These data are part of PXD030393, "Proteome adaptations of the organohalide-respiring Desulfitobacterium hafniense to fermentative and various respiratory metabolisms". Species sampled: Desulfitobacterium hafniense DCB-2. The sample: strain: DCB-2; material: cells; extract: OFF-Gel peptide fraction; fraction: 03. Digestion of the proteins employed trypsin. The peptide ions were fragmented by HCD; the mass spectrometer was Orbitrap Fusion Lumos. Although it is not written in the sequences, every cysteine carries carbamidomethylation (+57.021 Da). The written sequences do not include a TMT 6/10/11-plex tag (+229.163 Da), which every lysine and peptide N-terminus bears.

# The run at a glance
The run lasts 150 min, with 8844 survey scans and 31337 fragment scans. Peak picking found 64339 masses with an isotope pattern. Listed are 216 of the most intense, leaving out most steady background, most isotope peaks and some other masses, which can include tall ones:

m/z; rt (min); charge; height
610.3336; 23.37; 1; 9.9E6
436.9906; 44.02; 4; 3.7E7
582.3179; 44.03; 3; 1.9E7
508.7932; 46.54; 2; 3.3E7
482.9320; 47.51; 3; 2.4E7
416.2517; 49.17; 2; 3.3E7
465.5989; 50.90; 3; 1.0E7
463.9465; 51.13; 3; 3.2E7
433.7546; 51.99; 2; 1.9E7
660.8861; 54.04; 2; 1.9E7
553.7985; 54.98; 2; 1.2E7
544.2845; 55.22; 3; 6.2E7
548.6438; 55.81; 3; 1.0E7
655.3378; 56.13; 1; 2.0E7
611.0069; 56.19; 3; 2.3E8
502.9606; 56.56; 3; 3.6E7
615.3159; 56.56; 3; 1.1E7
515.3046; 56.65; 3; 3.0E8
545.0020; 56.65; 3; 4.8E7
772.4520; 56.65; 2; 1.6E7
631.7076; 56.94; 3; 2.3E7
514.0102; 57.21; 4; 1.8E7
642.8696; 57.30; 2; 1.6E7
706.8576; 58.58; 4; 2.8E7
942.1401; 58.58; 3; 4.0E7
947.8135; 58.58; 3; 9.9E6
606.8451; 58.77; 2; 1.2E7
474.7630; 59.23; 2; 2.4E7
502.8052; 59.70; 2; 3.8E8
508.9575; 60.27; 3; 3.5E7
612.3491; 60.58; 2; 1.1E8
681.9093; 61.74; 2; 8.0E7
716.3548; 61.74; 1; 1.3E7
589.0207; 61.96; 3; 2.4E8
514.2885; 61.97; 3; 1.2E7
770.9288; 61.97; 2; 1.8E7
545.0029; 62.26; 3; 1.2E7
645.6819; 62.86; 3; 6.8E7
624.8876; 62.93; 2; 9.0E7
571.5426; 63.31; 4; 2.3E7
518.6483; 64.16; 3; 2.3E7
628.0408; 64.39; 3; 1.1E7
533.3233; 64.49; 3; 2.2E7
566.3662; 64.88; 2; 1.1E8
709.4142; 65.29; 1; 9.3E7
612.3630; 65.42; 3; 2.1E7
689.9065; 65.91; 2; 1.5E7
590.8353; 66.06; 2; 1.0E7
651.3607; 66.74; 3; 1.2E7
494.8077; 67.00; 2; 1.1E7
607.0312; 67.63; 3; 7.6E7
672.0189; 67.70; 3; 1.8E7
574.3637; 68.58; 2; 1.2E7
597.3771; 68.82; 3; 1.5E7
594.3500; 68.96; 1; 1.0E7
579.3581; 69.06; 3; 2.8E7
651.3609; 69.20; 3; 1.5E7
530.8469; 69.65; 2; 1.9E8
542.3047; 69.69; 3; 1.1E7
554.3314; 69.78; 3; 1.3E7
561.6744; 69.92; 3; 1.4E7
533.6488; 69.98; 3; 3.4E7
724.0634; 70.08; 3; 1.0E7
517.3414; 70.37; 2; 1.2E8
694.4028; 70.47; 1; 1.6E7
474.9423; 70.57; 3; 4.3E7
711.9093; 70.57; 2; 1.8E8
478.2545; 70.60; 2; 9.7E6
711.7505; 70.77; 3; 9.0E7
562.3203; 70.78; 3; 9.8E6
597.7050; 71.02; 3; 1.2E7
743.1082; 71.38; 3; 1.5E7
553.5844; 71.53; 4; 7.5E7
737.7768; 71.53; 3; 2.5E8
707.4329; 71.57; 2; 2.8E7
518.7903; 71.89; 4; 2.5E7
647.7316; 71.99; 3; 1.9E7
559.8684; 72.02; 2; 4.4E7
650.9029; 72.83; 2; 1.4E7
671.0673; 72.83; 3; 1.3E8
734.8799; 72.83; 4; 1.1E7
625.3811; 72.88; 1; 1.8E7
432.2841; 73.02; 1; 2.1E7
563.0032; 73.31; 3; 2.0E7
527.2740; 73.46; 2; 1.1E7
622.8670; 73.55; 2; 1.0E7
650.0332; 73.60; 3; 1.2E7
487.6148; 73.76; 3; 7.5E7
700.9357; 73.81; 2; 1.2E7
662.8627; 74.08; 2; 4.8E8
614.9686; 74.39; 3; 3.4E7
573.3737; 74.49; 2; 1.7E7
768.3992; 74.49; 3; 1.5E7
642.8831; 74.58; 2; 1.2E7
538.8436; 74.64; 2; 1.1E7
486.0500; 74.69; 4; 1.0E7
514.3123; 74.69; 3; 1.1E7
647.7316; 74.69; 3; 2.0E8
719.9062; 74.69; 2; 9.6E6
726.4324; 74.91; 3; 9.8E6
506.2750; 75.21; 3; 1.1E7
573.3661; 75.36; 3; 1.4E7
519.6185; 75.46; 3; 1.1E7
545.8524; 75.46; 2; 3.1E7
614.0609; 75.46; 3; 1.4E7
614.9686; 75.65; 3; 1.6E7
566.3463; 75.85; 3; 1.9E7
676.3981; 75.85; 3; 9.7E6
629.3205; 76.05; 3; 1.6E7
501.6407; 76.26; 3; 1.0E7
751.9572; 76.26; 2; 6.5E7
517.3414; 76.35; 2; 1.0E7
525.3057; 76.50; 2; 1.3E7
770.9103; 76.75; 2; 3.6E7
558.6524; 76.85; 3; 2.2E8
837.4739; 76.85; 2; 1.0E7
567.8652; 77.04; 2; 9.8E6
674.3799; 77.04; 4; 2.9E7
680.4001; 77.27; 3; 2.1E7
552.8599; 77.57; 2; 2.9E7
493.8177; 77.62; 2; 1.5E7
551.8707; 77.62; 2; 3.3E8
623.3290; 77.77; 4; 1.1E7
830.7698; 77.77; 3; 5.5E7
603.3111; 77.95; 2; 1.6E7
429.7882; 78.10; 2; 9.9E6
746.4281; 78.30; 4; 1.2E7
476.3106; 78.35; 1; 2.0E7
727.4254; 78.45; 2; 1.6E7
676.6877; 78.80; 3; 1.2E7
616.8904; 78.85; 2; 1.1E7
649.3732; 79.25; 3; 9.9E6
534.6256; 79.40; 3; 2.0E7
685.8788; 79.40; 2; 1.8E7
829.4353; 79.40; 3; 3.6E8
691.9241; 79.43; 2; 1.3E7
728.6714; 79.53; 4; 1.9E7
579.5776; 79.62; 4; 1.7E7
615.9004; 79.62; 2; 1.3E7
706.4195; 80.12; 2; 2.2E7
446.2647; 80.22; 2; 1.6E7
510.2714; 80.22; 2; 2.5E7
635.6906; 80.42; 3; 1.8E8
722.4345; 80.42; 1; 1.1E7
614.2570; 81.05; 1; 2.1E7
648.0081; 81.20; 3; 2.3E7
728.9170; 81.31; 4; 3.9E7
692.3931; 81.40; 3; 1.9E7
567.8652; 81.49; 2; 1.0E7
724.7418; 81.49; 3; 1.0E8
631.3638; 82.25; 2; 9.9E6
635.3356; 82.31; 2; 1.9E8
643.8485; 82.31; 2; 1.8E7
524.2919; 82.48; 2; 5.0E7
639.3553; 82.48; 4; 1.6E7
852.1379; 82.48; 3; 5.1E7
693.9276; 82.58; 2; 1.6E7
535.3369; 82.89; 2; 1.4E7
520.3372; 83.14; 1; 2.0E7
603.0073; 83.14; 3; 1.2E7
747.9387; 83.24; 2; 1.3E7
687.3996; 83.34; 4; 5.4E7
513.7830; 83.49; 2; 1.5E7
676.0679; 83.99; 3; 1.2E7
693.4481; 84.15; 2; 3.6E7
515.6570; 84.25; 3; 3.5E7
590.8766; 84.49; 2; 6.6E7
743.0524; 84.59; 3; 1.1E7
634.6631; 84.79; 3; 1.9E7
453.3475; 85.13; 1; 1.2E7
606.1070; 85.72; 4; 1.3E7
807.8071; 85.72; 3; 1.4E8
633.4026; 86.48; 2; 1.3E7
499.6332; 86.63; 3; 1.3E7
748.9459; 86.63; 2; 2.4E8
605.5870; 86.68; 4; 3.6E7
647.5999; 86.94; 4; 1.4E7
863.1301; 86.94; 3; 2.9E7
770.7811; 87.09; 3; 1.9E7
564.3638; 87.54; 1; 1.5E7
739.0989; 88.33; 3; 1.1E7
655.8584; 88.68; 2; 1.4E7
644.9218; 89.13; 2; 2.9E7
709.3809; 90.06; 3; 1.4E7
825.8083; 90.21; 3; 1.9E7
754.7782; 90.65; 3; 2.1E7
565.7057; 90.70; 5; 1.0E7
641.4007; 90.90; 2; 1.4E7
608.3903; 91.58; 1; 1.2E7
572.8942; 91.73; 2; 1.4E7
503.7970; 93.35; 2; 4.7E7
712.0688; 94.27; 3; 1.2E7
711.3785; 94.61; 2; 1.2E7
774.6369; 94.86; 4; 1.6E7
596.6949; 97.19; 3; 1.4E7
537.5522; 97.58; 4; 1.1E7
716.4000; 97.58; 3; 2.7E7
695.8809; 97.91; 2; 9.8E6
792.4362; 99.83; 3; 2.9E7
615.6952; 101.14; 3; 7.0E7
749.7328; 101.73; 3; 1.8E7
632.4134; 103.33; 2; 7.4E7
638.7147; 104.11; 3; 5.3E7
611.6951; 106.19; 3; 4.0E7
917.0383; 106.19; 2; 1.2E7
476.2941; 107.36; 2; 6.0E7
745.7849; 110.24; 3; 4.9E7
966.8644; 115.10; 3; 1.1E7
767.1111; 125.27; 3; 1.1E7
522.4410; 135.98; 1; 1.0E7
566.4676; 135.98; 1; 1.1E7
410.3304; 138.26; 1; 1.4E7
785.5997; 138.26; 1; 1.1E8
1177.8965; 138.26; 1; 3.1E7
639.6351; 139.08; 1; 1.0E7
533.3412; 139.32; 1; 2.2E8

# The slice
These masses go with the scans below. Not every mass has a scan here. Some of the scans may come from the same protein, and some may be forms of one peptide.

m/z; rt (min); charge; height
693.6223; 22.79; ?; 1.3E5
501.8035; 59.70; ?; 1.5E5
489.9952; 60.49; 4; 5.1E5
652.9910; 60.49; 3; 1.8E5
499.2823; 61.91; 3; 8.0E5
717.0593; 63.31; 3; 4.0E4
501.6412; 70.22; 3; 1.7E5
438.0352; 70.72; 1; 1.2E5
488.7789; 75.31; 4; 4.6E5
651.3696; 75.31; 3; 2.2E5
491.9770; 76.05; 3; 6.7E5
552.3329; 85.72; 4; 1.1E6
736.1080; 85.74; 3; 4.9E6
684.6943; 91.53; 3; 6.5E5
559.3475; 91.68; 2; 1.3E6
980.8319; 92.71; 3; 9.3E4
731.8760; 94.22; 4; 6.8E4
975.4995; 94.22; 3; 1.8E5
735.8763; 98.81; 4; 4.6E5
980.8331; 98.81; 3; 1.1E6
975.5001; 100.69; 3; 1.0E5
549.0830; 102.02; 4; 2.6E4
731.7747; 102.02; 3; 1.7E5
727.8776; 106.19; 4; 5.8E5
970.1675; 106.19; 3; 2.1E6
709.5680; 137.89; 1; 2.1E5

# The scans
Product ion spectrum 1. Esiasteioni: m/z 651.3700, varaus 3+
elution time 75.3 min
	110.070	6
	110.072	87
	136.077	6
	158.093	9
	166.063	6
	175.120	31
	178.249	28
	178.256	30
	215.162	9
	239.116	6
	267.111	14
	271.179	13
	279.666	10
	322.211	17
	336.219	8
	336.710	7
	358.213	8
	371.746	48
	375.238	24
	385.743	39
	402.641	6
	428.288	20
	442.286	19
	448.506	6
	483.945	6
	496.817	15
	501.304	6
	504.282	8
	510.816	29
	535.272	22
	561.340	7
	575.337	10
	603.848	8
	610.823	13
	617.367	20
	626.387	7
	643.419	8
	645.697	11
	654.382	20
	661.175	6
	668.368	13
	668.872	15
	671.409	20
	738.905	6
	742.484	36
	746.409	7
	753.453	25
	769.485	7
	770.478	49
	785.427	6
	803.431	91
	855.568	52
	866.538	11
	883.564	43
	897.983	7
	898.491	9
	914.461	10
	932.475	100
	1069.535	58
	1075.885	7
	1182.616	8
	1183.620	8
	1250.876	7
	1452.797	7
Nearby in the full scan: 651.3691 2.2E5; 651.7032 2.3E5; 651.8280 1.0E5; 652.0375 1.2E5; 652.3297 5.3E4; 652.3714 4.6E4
Peak annotations: 175.120 is y1 +R, 375.238 is y3 +SL, 504.282 is y4 +E, 617.367 is y5 +L, 746.409 is y6 +E, 803.431 is y7 +G, 932.475 is y8 +E, 1069.535 is y9 +H, 535.272 is y9^2+, 1182.616 is y10 +I, 501.304 is b2 +RD, 279.666 is b3^2+ +G, 671.409 is b4 +I, 770.478 is b5 +V, 385.743 is b5^2+, 883.564 is b6 +I, 442.286 is b6^2+, 510.816 is b7^2+ +H, 575.337 is b8^2+ +E, 603.848 is b9^2+ +G, 668.368 is b10^2+ +E, 158.093 is y1-NH3, 271.179 is y2-NH3, 358.213 is y3-NH3, 785.427 is y7-H2O, 914.461 is y8-H2O, 654.382 is b4-NH3, 753.453 is b5-NH3, 866.538 is b6-NH3, 742.484 is a5, 855.568 is a6, 645.697 is precursor-NH3^3+, 239.116 is int(HE-CO), 267.111 is int(HE), 110.072 is imm. H, 668.872 is b10^2+ isotope, 1183.620 is y10 isotope
Top candidate: RDGIVIHEGELESLR
How sure: secure
Source protein: Translation initiation factor IF-2 (infB, Q24UI6)

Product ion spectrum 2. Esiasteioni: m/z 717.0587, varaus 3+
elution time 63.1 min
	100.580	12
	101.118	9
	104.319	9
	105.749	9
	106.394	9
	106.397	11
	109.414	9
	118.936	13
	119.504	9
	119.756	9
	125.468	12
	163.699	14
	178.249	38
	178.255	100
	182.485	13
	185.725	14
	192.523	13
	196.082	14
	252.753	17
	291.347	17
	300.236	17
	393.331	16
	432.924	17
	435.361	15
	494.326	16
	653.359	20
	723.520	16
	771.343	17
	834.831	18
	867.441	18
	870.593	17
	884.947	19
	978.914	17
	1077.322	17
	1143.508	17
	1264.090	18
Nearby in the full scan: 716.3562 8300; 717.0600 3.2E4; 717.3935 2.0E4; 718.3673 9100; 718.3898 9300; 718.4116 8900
Peak annotations: -
Top candidate: no peptide assigned

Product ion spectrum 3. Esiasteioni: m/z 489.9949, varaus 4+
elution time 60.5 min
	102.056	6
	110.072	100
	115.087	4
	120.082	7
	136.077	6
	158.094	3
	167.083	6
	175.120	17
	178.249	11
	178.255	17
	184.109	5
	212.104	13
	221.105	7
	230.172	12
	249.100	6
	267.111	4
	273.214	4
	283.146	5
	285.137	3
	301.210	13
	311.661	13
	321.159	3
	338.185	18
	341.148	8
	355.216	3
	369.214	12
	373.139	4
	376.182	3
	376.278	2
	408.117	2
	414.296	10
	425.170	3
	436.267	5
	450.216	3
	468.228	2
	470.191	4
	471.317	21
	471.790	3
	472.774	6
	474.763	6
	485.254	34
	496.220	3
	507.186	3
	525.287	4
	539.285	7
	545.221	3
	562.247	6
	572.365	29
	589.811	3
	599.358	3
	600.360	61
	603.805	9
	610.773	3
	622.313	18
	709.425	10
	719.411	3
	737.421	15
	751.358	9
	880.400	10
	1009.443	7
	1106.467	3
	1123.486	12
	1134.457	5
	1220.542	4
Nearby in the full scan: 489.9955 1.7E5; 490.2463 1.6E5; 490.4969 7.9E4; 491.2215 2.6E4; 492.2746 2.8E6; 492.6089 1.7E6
Peak annotations: 175.120 is y1 +R, 338.185 is y2 +Y, 485.254 is y3 +F, 622.313 is y4 +H, 311.661 is y4^2+, 751.358 is y5 +E, 376.182 is y5^2+, 880.400 is y6 +E, 1009.443 is y7 +E, 1123.486 is y8 +N, 562.247 is y8^2+, 1220.542 is y9 +P, 610.773 is y9^2+, 496.220 is y11^3+ +EH, 301.210 is b1 +A, 414.296 is b2 +L, 471.317 is b3 +G, 600.360 is b4 +E, 737.421 is b5 +H, 369.214 is b5^2+, 474.763 is b7^2+ +PN, 539.285 is b8^2+ +E, 603.805 is b9^2+ +E, 158.094 is y1-NH3, 321.159 is y2-NH3, 468.228 is y3-NH3, 1106.467 is y8-NH3, 719.411 is b5-H2O, 273.214 is a1, 572.365 is a4, 709.425 is a5, 184.109 is int(PN-CO), 212.104 is int(PN), 249.100 is int(EH-H2O), 267.111 is int(EH), 285.137 is int(HF), 341.148 is int(PNE), 373.139 is int(NEE), 470.191 is int(PNEE), 102.056 is imm. E, 110.072 is imm. H, 120.082 is imm. F, 136.077 is imm. Y, 230.172 is cleaved tag
Top candidate: ALGEHPNEEEHFYR
How sure: secure
Source protein: Site-specific DNA-methyltransferase (adenine-specific) (Dhaf_0179, B8FZG4)

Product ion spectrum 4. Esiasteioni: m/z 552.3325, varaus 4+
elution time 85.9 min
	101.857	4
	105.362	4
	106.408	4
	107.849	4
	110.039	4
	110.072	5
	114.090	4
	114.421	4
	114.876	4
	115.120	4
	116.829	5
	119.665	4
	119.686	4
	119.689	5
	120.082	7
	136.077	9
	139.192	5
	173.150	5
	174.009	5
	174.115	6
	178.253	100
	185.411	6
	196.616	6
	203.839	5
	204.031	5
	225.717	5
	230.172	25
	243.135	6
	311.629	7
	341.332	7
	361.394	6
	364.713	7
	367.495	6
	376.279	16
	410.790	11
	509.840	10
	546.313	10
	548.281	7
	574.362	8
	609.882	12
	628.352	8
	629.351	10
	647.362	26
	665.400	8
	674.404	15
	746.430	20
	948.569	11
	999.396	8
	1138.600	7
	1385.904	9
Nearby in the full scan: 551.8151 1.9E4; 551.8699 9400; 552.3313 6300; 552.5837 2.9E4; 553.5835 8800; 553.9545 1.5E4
Peak annotations: 376.279 is y1 +K, 509.840 is y5^2+, 574.362 is y6^2+ +E, 609.882 is y7^2+ +A, 674.404 is y8^2+ +E, 546.313 is b4, 647.362 is b5 +T, 746.430 is b6 +V, 665.400 is y8-H2O^2+, 629.351 is b5-H2O, 230.172 is cleaved tag
Top candidate: SATGTVIEAELDKGK
How sure: secure
Source protein: Translation initiation factor IF-2 (infB, Q24UI6)

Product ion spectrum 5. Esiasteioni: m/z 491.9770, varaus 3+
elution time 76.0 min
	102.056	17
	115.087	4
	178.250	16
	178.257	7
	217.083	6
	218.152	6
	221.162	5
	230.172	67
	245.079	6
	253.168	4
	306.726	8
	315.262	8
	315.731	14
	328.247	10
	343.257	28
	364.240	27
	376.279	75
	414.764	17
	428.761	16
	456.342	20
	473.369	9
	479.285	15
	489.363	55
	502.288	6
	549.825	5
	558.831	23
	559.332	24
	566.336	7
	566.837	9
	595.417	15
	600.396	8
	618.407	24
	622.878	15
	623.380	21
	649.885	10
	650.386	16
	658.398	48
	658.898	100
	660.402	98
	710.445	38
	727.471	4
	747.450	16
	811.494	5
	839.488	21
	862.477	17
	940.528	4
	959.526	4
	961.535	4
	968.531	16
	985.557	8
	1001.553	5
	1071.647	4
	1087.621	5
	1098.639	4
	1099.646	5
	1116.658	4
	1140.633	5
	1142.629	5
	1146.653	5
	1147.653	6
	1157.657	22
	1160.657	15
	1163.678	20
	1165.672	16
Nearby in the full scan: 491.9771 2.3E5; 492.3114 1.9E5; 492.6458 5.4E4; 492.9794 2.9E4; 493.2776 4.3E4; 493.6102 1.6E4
Peak annotations: 376.279 is y1 +K, 489.363 is y2 +L, 618.407 is y3 +E, 747.450 is y4 +E, 862.477 is y5 +D, 566.336 is y7^2+ +LR, 343.257 is b1 +L, 456.342 is b2 +L, 306.726 is b3^2+ +R, 727.471 is b4 +D, 364.240 is b4^2+, 428.761 is b5^2+ +E, 985.557 is b6 +E, 1098.639 is b7 +L, 549.825 is b7^2+, 600.396 is y3-H2O, 1001.553 is y6-NH3, 595.417 is b3-NH3, 710.445 is b4-NH3, 839.488 is b5-NH3, 968.531 is b6-NH3, 315.262 is a1, 102.056 is imm. E, 230.172 is cleaved tag, 566.837 is y7^2+ isotope, 1099.646 is b7 isotope
Top candidate: LLRDEELK
How sure: secure
Source protein: Methyl-accepting chemotaxis sensory transducer (Dhaf_4040, B8FT34)

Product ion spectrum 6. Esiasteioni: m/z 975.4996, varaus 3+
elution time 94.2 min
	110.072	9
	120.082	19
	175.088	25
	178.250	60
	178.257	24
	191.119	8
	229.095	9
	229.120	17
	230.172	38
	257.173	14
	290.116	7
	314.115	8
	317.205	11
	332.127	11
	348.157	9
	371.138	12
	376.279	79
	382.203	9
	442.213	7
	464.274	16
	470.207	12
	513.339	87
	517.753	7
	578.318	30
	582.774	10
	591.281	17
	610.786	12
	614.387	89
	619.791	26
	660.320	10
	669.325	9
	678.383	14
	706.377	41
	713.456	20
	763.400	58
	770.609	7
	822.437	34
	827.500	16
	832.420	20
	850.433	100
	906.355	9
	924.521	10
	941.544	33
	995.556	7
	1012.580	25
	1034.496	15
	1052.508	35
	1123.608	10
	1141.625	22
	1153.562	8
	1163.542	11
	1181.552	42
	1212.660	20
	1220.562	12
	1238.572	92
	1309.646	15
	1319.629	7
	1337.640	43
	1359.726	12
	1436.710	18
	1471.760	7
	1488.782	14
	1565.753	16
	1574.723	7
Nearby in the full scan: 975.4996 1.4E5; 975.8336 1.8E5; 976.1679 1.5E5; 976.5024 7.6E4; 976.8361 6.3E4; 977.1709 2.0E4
Peak annotations: 376.279 is y1 +K, 513.339 is y2 +H, 257.173 is y2^2+, 614.387 is y3 +T, 713.456 is y4 +V, 827.500 is y5 +N, 941.544 is y6 +N, 1012.580 is y7 +A, 1141.625 is y8 +E, 1212.660 is y9 +A, 1359.726 is y10 +F, 1488.782 is y11 +E, 317.205 is b1 +S, 464.274 is b2 +F, 578.318 is b3 +N, 706.377 is b4 +Q, 763.400 is b5 +G, 850.433 is b6 +S, 1052.508 is b7 +W[Oxidation], 1181.552 is b8 +E, 1238.572 is b9 +G, 1337.640 is b10 +V, 1436.710 is b11 +V, 1565.753 is b12 +E, 924.521 is y6-NH3, 995.556 is y7-NH3, 1123.608 is y8-H2O, 1471.760 is y11-NH3, 832.420 is b6-H2O, 1034.496 is b7-H2O, 1163.542 is b8-H2O, 1220.562 is b9-H2O, 1319.629 is b10-H2O, 678.383 is a4, 822.437 is a6, 1153.562 is a8, 1309.646 is a10, 229.095 is int(NN), 229.120 is int(VE), 290.116 is int(SW[Oxidation]), 314.115 is int(W[Oxidation]E-H2O), 332.127 is int(W[Oxidation]E), 348.157 is int(EFA), 110.072 is imm. H, 120.082 is imm. F, 230.172 is cleaved tag
Top candidate: SFNQGSW[Oxidation]EGVVEFAEANNVTHK
How sure: probable
Source protein: Basic membrane lipoprotein (Dhaf_2259, B8FSS9)

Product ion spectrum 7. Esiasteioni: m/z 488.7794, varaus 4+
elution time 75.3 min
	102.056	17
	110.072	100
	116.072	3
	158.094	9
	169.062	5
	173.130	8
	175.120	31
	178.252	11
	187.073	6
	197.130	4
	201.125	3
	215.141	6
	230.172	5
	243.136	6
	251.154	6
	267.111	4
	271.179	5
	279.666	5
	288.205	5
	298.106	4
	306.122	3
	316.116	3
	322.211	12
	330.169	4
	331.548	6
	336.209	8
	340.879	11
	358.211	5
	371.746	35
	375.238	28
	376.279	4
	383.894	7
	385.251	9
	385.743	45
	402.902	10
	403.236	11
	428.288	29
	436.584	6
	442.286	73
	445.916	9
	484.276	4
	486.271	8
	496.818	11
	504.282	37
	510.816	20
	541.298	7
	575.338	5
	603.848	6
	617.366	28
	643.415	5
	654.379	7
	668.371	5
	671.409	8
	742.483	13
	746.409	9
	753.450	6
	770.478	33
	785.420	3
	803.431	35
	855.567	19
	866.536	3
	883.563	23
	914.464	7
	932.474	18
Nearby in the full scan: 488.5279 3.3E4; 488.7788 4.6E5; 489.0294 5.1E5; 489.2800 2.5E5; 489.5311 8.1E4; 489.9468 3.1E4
Same neutral mass as scan 1, at another charge and at about the same time. The peaks in common include scan 1's b10^2+, y1, y3, y4, y5, y6, y7 and y8.
Peak annotations: 175.120 is y1 +R, 288.205 is y2 +L, 375.238 is y3 +S, 504.282 is y4 +E, 617.366 is y5 +L, 746.409 is y6 +E, 803.431 is y7 +G, 932.474 is y8 +E, 251.154 is b2^2+ +RD, 279.666 is b3^2+ +G, 671.409 is b4 +I, 336.209 is b4^2+, 770.478 is b5 +V, 385.743 is b5^2+, 883.563 is b6 +I, 442.286 is b6^2+, 510.816 is b7^2+ +H, 340.879 is b7^3+, 575.338 is b8^2+ +E, 383.894 is b8^3+, 603.848 is b9^2+ +G, 402.902 is b9^3+, 668.371 is b10^2+ +E, 445.916 is b10^3+, 158.094 is y1-NH3, 271.179 is y2-NH3, 358.211 is y3-NH3, 486.271 is y4-H2O, 785.420 is y7-H2O, 914.464 is y8-H2O, 541.298 is b3-NH3, 654.379 is b4-NH3, 753.450 is b5-NH3, 866.536 is b6-NH3, 643.415 is a4, 742.483 is a5, 855.567 is a6, 484.276 is precursor-H2O^4+, 169.062 is int(EG-H2O), 173.130 is int(SL-CO), 187.073 is int(EG), 201.125 is int(SL), 215.141 is int(EL-CO), 243.136 is int(EL), 267.111 is int(HE), 298.106 is int(EGE-H2O), 316.116 is int(EGE), 330.169 is int(LES), 102.056 is imm. E, 110.072 is imm. H, 230.172 is cleaved tag, 403.236 is b9^3+ isotope
Top candidate: RDGIVIHEGELESLR
How sure: secure
Source protein: Translation initiation factor IF-2 (infB, Q24UI6)

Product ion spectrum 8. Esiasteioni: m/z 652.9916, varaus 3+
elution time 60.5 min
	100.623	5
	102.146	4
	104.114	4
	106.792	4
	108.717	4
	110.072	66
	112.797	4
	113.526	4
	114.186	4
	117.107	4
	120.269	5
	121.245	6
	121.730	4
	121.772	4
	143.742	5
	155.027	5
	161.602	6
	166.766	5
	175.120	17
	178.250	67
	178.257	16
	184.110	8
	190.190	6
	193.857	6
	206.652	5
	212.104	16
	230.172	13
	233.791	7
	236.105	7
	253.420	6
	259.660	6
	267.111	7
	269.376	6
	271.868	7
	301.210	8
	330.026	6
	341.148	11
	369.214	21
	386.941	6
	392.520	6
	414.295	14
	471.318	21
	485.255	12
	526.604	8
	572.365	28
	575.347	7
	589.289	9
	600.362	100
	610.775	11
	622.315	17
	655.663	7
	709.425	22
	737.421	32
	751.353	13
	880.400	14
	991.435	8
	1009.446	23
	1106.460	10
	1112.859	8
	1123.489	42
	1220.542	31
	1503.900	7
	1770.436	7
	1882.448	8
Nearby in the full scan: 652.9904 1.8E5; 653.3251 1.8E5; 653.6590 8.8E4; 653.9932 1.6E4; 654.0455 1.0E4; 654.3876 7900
Same neutral mass as scan 3, at another charge and at about the same time. Shared peaks include that scan's y3, y4, y5, y6, y7, y8, y9 and y9^2+.
Peak annotations: 175.120 is y1 +R, 485.255 is y3 +FY, 622.315 is y4 +H, 751.353 is y5 +E, 880.400 is y6 +E, 1009.446 is y7 +E, 1123.489 is y8 +N, 1220.542 is y9 +P, 610.775 is y9^2+, 301.210 is b1 +A, 414.295 is b2 +L, 471.318 is b3 +G, 600.362 is b4 +E, 737.421 is b5 +H, 369.214 is b5^2+, 991.435 is y7-H2O, 1106.460 is y8-NH3, 572.365 is a4, 709.425 is a5, 184.110 is int(PN-CO), 212.104 is int(PN), 267.111 is int(EH), 341.148 is int(PNE), 110.072 is imm. H, 230.172 is cleaved tag
Top candidate: ALGEHPNEEEHFYR
How sure: secure
Source protein: Site-specific DNA-methyltransferase (adenine-specific) (Dhaf_0179, B8FZG4)

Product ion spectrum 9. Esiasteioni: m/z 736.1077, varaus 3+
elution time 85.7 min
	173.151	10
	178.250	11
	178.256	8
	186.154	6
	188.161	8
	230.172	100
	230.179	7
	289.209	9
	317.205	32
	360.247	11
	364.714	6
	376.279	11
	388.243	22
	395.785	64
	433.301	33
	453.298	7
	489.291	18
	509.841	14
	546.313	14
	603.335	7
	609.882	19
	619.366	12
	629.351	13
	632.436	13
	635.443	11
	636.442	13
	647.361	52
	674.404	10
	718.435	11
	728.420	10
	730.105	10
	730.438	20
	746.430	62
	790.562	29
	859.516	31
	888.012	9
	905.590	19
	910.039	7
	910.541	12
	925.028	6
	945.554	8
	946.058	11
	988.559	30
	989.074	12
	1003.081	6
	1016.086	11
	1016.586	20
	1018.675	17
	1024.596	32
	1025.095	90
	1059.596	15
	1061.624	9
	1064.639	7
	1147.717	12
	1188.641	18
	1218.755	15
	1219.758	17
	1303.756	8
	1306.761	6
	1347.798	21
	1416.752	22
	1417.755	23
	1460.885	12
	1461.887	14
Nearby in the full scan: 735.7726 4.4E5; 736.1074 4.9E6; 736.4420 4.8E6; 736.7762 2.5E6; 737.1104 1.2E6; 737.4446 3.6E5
Same neutral mass as scan 4, at another charge and at about the same time. Recurring here: that scan's b4, b5, b6, y1, y5^2+, y7^2+ and y8^2+.
Peak annotations: 376.279 is y1 +K, 433.301 is y2 +G, 790.562 is y3 +K, 395.785 is y3^2+, 905.590 is y4 +D, 453.298 is y4^2+, 1018.675 is y5 +L, 509.841 is y5^2+, 1147.717 is y6 +E, 1218.755 is y7 +A, 609.882 is y7^2+, 1347.798 is y8 +E, 674.404 is y8^2+, 1460.885 is y9 +I, 910.039 is y13^2+, 945.554 is y14^2+ +A, 317.205 is b1 +S, 388.243 is b2 +A, 489.291 is b3 +T, 546.313 is b4 +G, 647.361 is b5 +T, 746.430 is b6 +V, 859.516 is b7 +I, 988.559 is b8 +E, 1059.596 is b9 +A, 1188.641 is b10 +E, 1416.752 is b12 +LD, 629.351 is b5-H2O, 728.420 is b6-H2O, 289.209 is a1, 360.247 is a2, 619.366 is a5, 718.435 is a6, 730.105 is precursor-H2O^3+, 730.438 is precursor-NH3^3+, 230.172 is cleaved tag, 910.541 is y13^2+ isotope, 946.058 is y14^2+ isotope, 1219.758 is y7 isotope, 1417.755 is b12 isotope, 1461.887 is y9 isotope
Top candidate: SATGTVIEAELDKGK
How sure: secure
Source protein: Translation initiation factor IF-2 (infB, Q24UI6)

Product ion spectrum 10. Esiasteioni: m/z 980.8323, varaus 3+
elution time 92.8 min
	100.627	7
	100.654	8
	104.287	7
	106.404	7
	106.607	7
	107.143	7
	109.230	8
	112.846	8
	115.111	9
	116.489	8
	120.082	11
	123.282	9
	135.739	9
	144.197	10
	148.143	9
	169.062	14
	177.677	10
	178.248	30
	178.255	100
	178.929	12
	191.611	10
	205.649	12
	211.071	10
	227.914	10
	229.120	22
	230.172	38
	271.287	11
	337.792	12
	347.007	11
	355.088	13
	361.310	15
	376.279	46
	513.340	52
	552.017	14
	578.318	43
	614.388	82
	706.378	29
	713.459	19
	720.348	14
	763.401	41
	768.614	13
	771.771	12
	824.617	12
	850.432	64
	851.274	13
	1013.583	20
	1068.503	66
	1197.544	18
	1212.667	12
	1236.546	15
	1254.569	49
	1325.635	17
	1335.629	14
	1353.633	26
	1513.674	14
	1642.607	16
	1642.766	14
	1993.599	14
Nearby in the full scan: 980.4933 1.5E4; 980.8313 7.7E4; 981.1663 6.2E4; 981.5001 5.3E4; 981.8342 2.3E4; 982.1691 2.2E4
Compared with scan 6, this peptide measures about 16.00 Da heavier. Shared peaks include that scan's b4, b5, b6, y1, y2, y3, y4 and y9. Shifted by that mass: scan 6's b7 to 1068.503, b8 to 1197.544, b9 to 1254.569, b10 to 1353.633.
Peak annotations: 376.279 is y1 +K, 513.340 is y2 +H, 614.388 is y3 +T, 713.459 is y4 +V, 1212.667 is y9, 578.318 is b3 +SFN, 706.378 is b4 +Q, 763.401 is b5 +G, 850.432 is b6 +S, 1068.503 is b7 +W[Dioxidation], 1197.544 is b8 +E, 1254.569 is b9 +G, 1353.633 is b10 +V, 1335.629 is b10-H2O, 1325.635 is a10, 229.120 is int(VE), 120.082 is imm. F, 230.172 is cleaved tag
Top candidate: SFNQGSW[Dioxidation]EGVVEFAEANNVTHK
How sure: probable
Source protein: Basic membrane lipoprotein (Dhaf_2259, B8FSS9)

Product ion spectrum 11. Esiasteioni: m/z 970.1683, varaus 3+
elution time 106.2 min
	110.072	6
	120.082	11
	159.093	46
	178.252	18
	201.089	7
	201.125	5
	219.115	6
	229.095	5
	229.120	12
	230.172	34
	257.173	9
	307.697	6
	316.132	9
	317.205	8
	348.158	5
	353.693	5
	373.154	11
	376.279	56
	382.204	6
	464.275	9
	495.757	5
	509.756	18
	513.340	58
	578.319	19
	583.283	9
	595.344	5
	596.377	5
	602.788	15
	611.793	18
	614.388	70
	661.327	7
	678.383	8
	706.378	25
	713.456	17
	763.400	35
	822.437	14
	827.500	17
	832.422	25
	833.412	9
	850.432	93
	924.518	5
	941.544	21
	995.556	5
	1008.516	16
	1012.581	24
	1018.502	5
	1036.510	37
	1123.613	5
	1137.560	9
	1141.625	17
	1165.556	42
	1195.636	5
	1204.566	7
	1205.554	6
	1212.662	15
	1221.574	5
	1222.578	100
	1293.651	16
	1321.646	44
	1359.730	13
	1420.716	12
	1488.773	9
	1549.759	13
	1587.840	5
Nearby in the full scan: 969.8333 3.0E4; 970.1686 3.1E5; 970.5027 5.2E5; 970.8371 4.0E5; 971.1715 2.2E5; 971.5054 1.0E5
Compared with scan 6, this peptide measures about 15.99 Da lighter. Recurring here: scan 6's y4, y5, y6, y7, y8, y9, y10 and y11. Moved by the same mass: scan 6's b7 to 1036.510, b8 to 1165.556, b9 to 1222.578, b10 to 1321.646, b11 to 1420.716.
Peak annotations: 376.279 is y1 +K, 513.340 is y2 +H, 257.173 is y2^2+, 614.388 is y3 +T, 307.697 is y3^2+, 713.456 is y4 +V, 827.500 is y5 +N, 941.544 is y6 +N, 1012.581 is y7 +A, 1141.625 is y8 +E, 1212.662 is y9 +A, 1359.730 is y10 +F, 1488.773 is y11 +E, 1587.840 is y12 +V, 317.205 is b1 +S, 464.275 is b2 +F, 578.319 is b3 +N, 706.378 is b4 +Q, 763.400 is b5 +G, 850.432 is b6 +S, 1036.510 is b7 +W, 1165.556 is b8 +E, 1222.578 is b9 +G, 1321.646 is b10 +V, 1420.716 is b11 +V, 1549.759 is b12 +E, 596.377 is y3-H2O, 924.518 is y6-NH3, 995.556 is y7-NH3, 1123.613 is y8-H2O, 1195.636 is y9-NH3, 832.422 is b6-H2O, 833.412 is b6-NH3, 1018.502 is b7-H2O, 1204.566 is b9-H2O, 1205.554 is b9-NH3, 678.383 is a4, 822.437 is a6, 1008.516 is a7, 1137.560 is a8, 1293.651 is a10, 201.089 is int(AE), 201.125 is int(VT), 219.115 is int(FA), 229.095 is int(NN), 229.120 is int(VE), 316.132 is int(WE), 348.158 is int(EFA), 373.154 is int(WEG), 110.072 is imm. H, 120.082 is imm. F, 159.093 is imm. W, 230.172 is cleaved tag
Top candidate: SFNQGSWEGVVEFAEANNVTHK
How sure: secure
Source protein: Basic membrane lipoprotein (Dhaf_2259, B8FSS9)

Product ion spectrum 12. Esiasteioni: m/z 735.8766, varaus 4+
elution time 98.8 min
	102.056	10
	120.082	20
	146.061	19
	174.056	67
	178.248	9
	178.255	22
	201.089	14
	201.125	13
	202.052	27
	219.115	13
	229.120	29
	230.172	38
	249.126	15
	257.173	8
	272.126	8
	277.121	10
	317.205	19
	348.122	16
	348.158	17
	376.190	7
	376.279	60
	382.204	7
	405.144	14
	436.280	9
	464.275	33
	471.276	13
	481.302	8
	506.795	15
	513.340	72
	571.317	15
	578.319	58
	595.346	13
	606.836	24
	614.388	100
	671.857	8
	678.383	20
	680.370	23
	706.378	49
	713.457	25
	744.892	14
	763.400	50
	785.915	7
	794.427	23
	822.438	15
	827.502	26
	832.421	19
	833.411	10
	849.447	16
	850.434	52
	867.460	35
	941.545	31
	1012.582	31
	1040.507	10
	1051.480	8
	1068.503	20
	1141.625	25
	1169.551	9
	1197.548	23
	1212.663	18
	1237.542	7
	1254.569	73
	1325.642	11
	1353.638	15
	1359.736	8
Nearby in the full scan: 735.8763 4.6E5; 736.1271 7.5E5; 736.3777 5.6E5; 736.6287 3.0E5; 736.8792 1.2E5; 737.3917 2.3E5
Same neutral mass as scan 10, in a different charge state, but 6 min later. Shared peaks include that scan's b8, b9, b10, y1, y2, y3, y4 and y9.
Peak annotations: 376.279 is y1 +K, 513.340 is y2 +H, 257.173 is y2^2+, 614.388 is y3 +T, 713.457 is y4 +V, 827.502 is y5 +N, 941.545 is y6 +N, 471.276 is y6^2+, 1012.582 is y7 +A, 506.795 is y7^2+, 1141.625 is y8 +E, 571.317 is y8^2+, 1212.663 is y9 +A, 606.836 is y9^2+, 1359.736 is y10 +F, 680.370 is y10^2+, 744.892 is y11^2+ +E, 794.427 is y12^2+ +V, 317.205 is b1 +S, 464.275 is b2 +F, 578.319 is b3 +N, 706.378 is b4 +Q, 763.400 is b5 +G, 850.434 is b6 +S, 1068.503 is b7 +W[Dioxidation], 1197.548 is b8 +E, 1254.569 is b9 +G, 1353.638 is b10 +V, 671.857 is y10-NH3^2+, 785.915 is y12-NH3^2+, 832.421 is b6-H2O, 833.411 is b6-NH3, 1051.480 is b7-NH3, 1237.542 is b9-NH3, 436.280 is a2, 678.383 is a4, 822.438 is a6, 1040.507 is a7, 1169.551 is a8, 1325.642 is a10, 201.089 is int(AE), 201.125 is int(VT), 219.115 is int(FA), 229.120 is int(VE), 249.126 is int(EF-CO), 272.126 is int(AEA), 277.121 is int(EF), 348.122 is int(W[Dioxidation]E), 348.158 is int(EFA), 376.190 is int(VEF), 405.144 is int(W[Dioxidation]EG), 102.056 is imm. E, 120.082 is imm. F, 230.172 is cleaved tag
Top candidate: SFNQGSW[Dioxidation]EGVVEFAEANNVTHK
How sure: probable
Source protein: Basic membrane lipoprotein (Dhaf_2259, B8FSS9)

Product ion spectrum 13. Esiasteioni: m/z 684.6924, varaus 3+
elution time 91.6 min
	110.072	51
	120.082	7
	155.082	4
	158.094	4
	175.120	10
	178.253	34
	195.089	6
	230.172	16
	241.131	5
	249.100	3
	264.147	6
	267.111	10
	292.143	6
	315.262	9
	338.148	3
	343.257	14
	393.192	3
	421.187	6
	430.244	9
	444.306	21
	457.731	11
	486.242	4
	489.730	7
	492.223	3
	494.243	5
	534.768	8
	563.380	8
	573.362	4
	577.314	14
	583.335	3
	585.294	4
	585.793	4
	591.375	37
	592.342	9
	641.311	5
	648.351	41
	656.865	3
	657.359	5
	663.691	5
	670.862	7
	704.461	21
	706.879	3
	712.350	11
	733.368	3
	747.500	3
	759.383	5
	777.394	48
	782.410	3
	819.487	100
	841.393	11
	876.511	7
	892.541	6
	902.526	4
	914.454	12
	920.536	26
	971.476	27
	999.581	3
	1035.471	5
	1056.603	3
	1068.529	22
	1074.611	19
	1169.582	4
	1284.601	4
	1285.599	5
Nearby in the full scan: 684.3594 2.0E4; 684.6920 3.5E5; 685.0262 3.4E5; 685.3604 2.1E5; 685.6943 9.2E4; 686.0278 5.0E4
Peak annotations: 175.120 is y1 +R, 393.192 is y3 +AM[Oxidation], 494.243 is y4 +T, 641.311 is y5 +F, 712.350 is y6 +A, 841.393 is y7 +E, 489.730 is y8^2+ +H, 1035.471 is y9 +G, 343.257 is b1 +I, 444.306 is b2 +T, 591.375 is b3 +F, 704.461 is b4 +L, 819.487 is b5 +D, 920.536 is b6 +T, 1074.611 is b8 +PG, 670.862 is b10^2+ +HE, 158.094 is y1-NH3, 430.244 is y4-CH4SO, 577.314 is y5-CH4SO, 648.351 is y6-CH4SO, 777.394 is y7-CH4SO, 914.454 is y8-CH4SO, 457.731 is y8-CH4SO^2+, 971.476 is y9-CH4SO, 1068.529 is y10-CH4SO, 1169.582 is y11-CH4SO, 1284.601 is y12-CH4SO, 573.362 is b3-H2O, 902.526 is b6-H2O, 999.581 is b7-H2O, 1056.603 is b8-H2O, 315.262 is a1, 563.380 is a3, 892.541 is a6, 155.082 is int(PG), 195.089 is int(GH), 249.100 is int(HE-H2O), 267.111 is int(HE), 292.143 is int(PGH), 338.148 is int(HEA), 421.187 is int(PGHE), 492.223 is int(PGHEA), 110.072 is imm. H, 120.082 is imm. F, 230.172 is cleaved tag, 1285.599 is y12-CH4SO isotope
Top candidate: ITFLDTPGHEAFTAM[Oxidation]R
How sure: secure
Source protein: Translation initiation factor IF-2 (infB, Q24UI6)

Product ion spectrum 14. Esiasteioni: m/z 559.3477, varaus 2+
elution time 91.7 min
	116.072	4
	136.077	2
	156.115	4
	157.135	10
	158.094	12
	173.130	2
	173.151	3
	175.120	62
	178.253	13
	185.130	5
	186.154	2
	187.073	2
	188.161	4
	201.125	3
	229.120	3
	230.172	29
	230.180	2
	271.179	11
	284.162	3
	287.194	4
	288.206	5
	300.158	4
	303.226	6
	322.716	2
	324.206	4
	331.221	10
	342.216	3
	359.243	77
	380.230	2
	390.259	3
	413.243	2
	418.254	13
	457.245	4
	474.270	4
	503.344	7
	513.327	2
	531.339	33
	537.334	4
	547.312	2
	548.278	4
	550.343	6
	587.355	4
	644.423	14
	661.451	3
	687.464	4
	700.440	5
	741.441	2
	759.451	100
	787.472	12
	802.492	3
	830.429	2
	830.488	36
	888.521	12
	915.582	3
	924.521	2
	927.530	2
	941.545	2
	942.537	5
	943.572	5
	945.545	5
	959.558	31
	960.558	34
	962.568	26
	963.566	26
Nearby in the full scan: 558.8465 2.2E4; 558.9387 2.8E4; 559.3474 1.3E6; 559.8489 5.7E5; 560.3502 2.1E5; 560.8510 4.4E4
Peak annotations: 175.120 is y1 +R, 288.206 is y2 +I, 359.243 is y3 +A, 474.270 is y4 +D, 587.355 is y5 +L, 700.440 is y6 +L, 787.472 is y7 +S, 331.221 is b1 +T, 418.254 is b2 +S, 531.339 is b3 +L, 644.423 is b4 +L, 759.451 is b5 +D, 830.488 is b6 +A, 943.572 is b7 +I, 158.094 is y1-NH3, 271.179 is y2-NH3, 342.216 is y3-NH3, 457.245 is y4-NH3, 513.327 is b3-H2O, 741.441 is b5-H2O, 303.226 is a1, 390.259 is a2, 503.344 is a3, 802.492 is a6, 915.582 is a7, 550.343 is precursor-H2O^2+, 157.135 is int(AI-CO), 173.130 is int(SL-CO), 185.130 is int(AI), 187.073 is int(DA), 201.125 is int(SL), 229.120 is int(LD), 300.158 is int(LDA), 413.243 is int(LLDA), 230.172 is cleaved tag
Top candidate: TSLLDAIR
How sure: secure
Source protein: Translation initiation factor IF-2 (infB, Q24UI6)

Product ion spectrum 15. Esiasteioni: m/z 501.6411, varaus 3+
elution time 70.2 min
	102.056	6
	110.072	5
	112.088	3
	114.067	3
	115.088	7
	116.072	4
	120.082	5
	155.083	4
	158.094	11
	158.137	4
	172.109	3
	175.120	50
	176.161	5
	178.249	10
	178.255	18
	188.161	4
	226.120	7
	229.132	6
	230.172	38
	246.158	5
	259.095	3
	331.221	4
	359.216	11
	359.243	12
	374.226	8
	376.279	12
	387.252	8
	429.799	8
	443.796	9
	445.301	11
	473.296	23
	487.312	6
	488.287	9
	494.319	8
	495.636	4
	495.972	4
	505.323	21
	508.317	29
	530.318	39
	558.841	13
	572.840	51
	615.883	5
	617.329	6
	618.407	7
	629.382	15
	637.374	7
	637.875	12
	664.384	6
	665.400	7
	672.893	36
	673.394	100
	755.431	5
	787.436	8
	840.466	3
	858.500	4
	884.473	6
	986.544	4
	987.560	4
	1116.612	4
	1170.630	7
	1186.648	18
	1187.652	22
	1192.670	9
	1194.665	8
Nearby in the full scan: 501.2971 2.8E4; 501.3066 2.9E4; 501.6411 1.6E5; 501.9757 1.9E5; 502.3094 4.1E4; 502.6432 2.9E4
Peak annotations: 175.120 is y1 +R, 246.158 is y2 +A, 359.243 is y3 +L, 488.287 is y4 +E, 617.329 is y5 +E, 787.436 is y7 +GL, 359.216 is b1 +E, 387.252 is b3^2+ +KG, 443.796 is b4^2+ +L, 508.317 is b5^2+ +E, 572.840 is b6^2+ +E, 629.382 is b7^2+ +L, 158.094 is y1-NH3, 229.132 is y2-NH3, 331.221 is a1, 495.636 is precursor-H2O^3+, 102.056 is imm. E, 112.088 is imm. R-NH3, 230.172 is cleaved tag, 495.972 is precursor-H2O^3+ isotope
Top candidate: EKGLEELAR
How sure: secure
Source protein: Uncharacterized protein (Dhaf_3031, B8FZZ3)

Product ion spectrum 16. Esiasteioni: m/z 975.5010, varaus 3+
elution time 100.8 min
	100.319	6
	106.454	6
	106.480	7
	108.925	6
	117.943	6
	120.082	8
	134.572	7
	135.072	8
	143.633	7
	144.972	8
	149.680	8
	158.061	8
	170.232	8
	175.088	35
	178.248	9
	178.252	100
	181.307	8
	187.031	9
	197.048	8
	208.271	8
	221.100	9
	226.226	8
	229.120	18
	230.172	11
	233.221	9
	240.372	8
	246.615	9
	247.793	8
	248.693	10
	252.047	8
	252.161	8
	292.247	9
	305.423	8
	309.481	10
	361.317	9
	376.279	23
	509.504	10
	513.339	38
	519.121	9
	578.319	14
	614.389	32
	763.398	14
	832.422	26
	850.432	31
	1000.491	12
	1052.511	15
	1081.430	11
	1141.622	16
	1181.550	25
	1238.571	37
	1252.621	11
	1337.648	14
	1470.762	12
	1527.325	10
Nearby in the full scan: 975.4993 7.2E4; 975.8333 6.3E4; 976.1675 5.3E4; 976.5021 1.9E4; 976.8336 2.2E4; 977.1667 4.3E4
The same precursor as scan 6, but 7 min later. Shared peaks include scan 6's b7, b8, b9, b10, y1, y2, y3 and y8.
Peak annotations: 376.279 is y1 +K, 513.339 is y2 +H, 614.389 is y3 +T, 1141.622 is y8, 578.319 is b3 +SFN, 763.398 is b5 +QG, 850.432 is b6 +S, 1052.511 is b7 +W[Oxidation], 1181.550 is b8 +E, 1238.571 is b9 +G, 1337.648 is b10 +V, 1470.762 is y11-H2O, 832.422 is b6-H2O, 120.082 is imm. F, 230.172 is cleaved tag
Top candidate: SFNQGSW[Oxidation]EGVVEFAEANNVTHK
How sure: probable
Source protein: Basic membrane lipoprotein (Dhaf_2259, B8FSS9)

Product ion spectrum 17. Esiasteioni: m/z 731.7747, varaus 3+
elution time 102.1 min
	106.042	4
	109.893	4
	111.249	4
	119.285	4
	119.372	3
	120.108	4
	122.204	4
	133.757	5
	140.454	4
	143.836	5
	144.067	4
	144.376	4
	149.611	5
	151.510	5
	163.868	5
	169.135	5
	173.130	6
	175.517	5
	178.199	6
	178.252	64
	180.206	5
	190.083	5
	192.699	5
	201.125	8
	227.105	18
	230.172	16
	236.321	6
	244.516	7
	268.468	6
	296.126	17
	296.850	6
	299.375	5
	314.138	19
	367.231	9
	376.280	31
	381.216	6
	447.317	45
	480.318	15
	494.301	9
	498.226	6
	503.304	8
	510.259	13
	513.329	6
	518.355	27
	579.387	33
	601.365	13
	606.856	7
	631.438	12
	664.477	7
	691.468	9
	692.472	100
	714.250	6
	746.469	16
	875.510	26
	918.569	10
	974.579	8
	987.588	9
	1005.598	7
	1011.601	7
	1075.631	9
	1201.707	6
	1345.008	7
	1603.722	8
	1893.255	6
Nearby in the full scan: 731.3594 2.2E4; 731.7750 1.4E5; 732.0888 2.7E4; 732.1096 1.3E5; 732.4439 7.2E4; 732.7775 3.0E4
Peak annotations: 376.280 is y1 +K, 447.317 is y2 +A, 518.355 is y3 +A, 631.438 is y4 +L, 746.469 is y5 +D, 875.510 is y6 +Q[Deamidated], 974.579 is y7 +V, 1075.631 is y8 +T, 367.231 is b1 +H, 480.318 is b2 +I, 579.387 is b3 +V, 692.472 is b4 +I, 918.569 is b6 +PE, 1005.598 is b7 +S, 503.304 is b7^2+, 987.588 is b7-H2O, 494.301 is b7-H2O^2+, 601.365 is b9-H2O^2+, 664.477 is a4, 173.130 is int(SL-CO), 201.125 is int(SL), 227.105 is int(PE), 296.126 is int(PES-H2O), 314.138 is int(PES), 230.172 is cleaved tag
Top candidate: HIVIPESLTVQ[Deamidated]DLAAK
How sure: secure
Source protein: Translation initiation factor IF-2 (infB, Q24UI6)

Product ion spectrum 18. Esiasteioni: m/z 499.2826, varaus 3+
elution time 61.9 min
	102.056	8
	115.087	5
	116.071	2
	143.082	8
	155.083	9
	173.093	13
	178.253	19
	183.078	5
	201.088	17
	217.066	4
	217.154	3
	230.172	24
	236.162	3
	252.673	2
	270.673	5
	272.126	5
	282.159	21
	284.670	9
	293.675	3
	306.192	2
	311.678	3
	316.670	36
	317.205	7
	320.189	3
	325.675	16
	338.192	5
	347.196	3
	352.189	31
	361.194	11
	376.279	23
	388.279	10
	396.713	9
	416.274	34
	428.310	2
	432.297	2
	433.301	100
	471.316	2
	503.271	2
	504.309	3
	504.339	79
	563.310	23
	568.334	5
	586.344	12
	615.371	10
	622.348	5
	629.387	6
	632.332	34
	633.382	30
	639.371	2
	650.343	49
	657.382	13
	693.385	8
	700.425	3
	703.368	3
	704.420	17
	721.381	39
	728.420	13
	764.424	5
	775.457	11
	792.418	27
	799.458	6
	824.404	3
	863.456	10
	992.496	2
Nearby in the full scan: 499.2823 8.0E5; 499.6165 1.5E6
Peak annotations: 376.279 is y1 +K, 433.301 is y2 +G, 217.154 is y2^2+, 504.339 is y3 +A, 252.673 is y3^2+, 633.382 is y4 +E, 704.420 is y5 +A, 775.457 is y6 +A, 317.205 is b1 +S, 416.274 is b2 +V, 563.310 is b3 +M[Oxidation], 650.343 is b4 +S, 721.381 is b5 +A, 792.418 is b6 +A, 863.456 is b7 +A, 992.496 is b8 +E, 615.371 is y4-H2O, 586.344 is b4-CH4SO, 632.332 is b4-H2O, 657.382 is b5-CH4SO, 703.368 is b5-H2O, 728.420 is b6-CH4SO, 799.458 is b7-CH4SO, 388.279 is a2, 622.348 is a4, 693.385 is a5, 764.424 is a6, 115.087 is int(AA-CO), 143.082 is int(AA), 173.093 is int(AE-CO), 183.078 is int(AE-H2O), 201.088 is int(AE), 272.126 is int(AAE), 102.056 is imm. E, 230.172 is cleaved tag
Top candidate: SVM[Oxidation]SAAAEAGK
How sure: secure
Source protein: Basic membrane lipoprotein (Dhaf_2259, B8FSS9)

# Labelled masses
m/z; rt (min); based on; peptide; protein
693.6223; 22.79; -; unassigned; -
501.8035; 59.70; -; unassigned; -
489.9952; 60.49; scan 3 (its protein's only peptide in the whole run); ALGEHPNEEEHFYR; Site-specific DNA-methyltransferase (adenine-specific) (B8FZG4) (rests on one peptide)
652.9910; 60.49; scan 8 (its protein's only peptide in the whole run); ALGEHPNEEEHFYR; Site-specific DNA-methyltransferase (adenine-specific) (B8FZG4) (rests on one peptide)
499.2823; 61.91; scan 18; SVM[Oxidation]SAAAEAGK; Basic membrane lipoprotein (B8FSS9)
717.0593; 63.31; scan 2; unassigned; -
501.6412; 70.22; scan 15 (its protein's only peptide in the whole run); EKGLEELAR; Uncharacterized protein (B8FZZ3) (rests on one peptide)
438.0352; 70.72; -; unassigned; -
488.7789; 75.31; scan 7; RDGIVIHEGELESLR; infB
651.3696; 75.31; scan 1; RDGIVIHEGELESLR; infB
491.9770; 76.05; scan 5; LLRDEELK; Methyl-accepting chemotaxis sensory transducer (B8FT34)
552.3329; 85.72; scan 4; SATGTVIEAELDKGK; infB
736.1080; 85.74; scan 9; SATGTVIEAELDKGK; infB
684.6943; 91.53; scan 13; ITFLDTPGHEAFTAM[Oxidation]R; infB
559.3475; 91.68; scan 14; TSLLDAIR; infB
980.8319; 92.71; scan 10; SFNQGSW[Dioxidation]EGVVEFAEANNVTHK; Basic membrane lipoprotein (B8FSS9)
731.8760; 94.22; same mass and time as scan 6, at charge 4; SFNQGSW[Oxidation]EGVVEFAEANNVTHK; Basic membrane lipoprotein (B8FSS9)
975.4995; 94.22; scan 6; SFNQGSW[Oxidation]EGVVEFAEANNVTHK; Basic membrane lipoprotein (B8FSS9)
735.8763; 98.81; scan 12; SFNQGSW[Dioxidation]EGVVEFAEANNVTHK; Basic membrane lipoprotein (B8FSS9)
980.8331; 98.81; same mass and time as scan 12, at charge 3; SFNQGSW[Dioxidation]EGVVEFAEANNVTHK; Basic membrane lipoprotein (B8FSS9)
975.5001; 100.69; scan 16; SFNQGSW[Oxidation]EGVVEFAEANNVTHK; Basic membrane lipoprotein (B8FSS9)
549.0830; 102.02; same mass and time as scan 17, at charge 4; HIVIPESLTVQ[Deamidated]DLAAK; infB
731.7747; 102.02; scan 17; HIVIPESLTVQ[Deamidated]DLAAK; infB
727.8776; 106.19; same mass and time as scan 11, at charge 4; SFNQGSWEGVVEFAEANNVTHK; Basic membrane lipoprotein (B8FSS9)
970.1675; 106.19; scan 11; SFNQGSWEGVVEFAEANNVTHK; Basic membrane lipoprotein (B8FSS9)
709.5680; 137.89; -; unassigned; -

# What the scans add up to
- Scans 1, 4, 7, 9, 13, 14 and 17: 5 peptides of Translation initiation factor IF-2 (infB, Q24UI6). These scans cover residues 392-407, 487-494, 522-537, 646-660 and 914-928 of its 971 residues.
- Scans 6, 10, 11, 12, 16 and 18: 2 peptides of Basic membrane lipoprotein (Dhaf_2259, B8FSS9). These scans cover residues 59-80 and 254-264 of its 394 residues.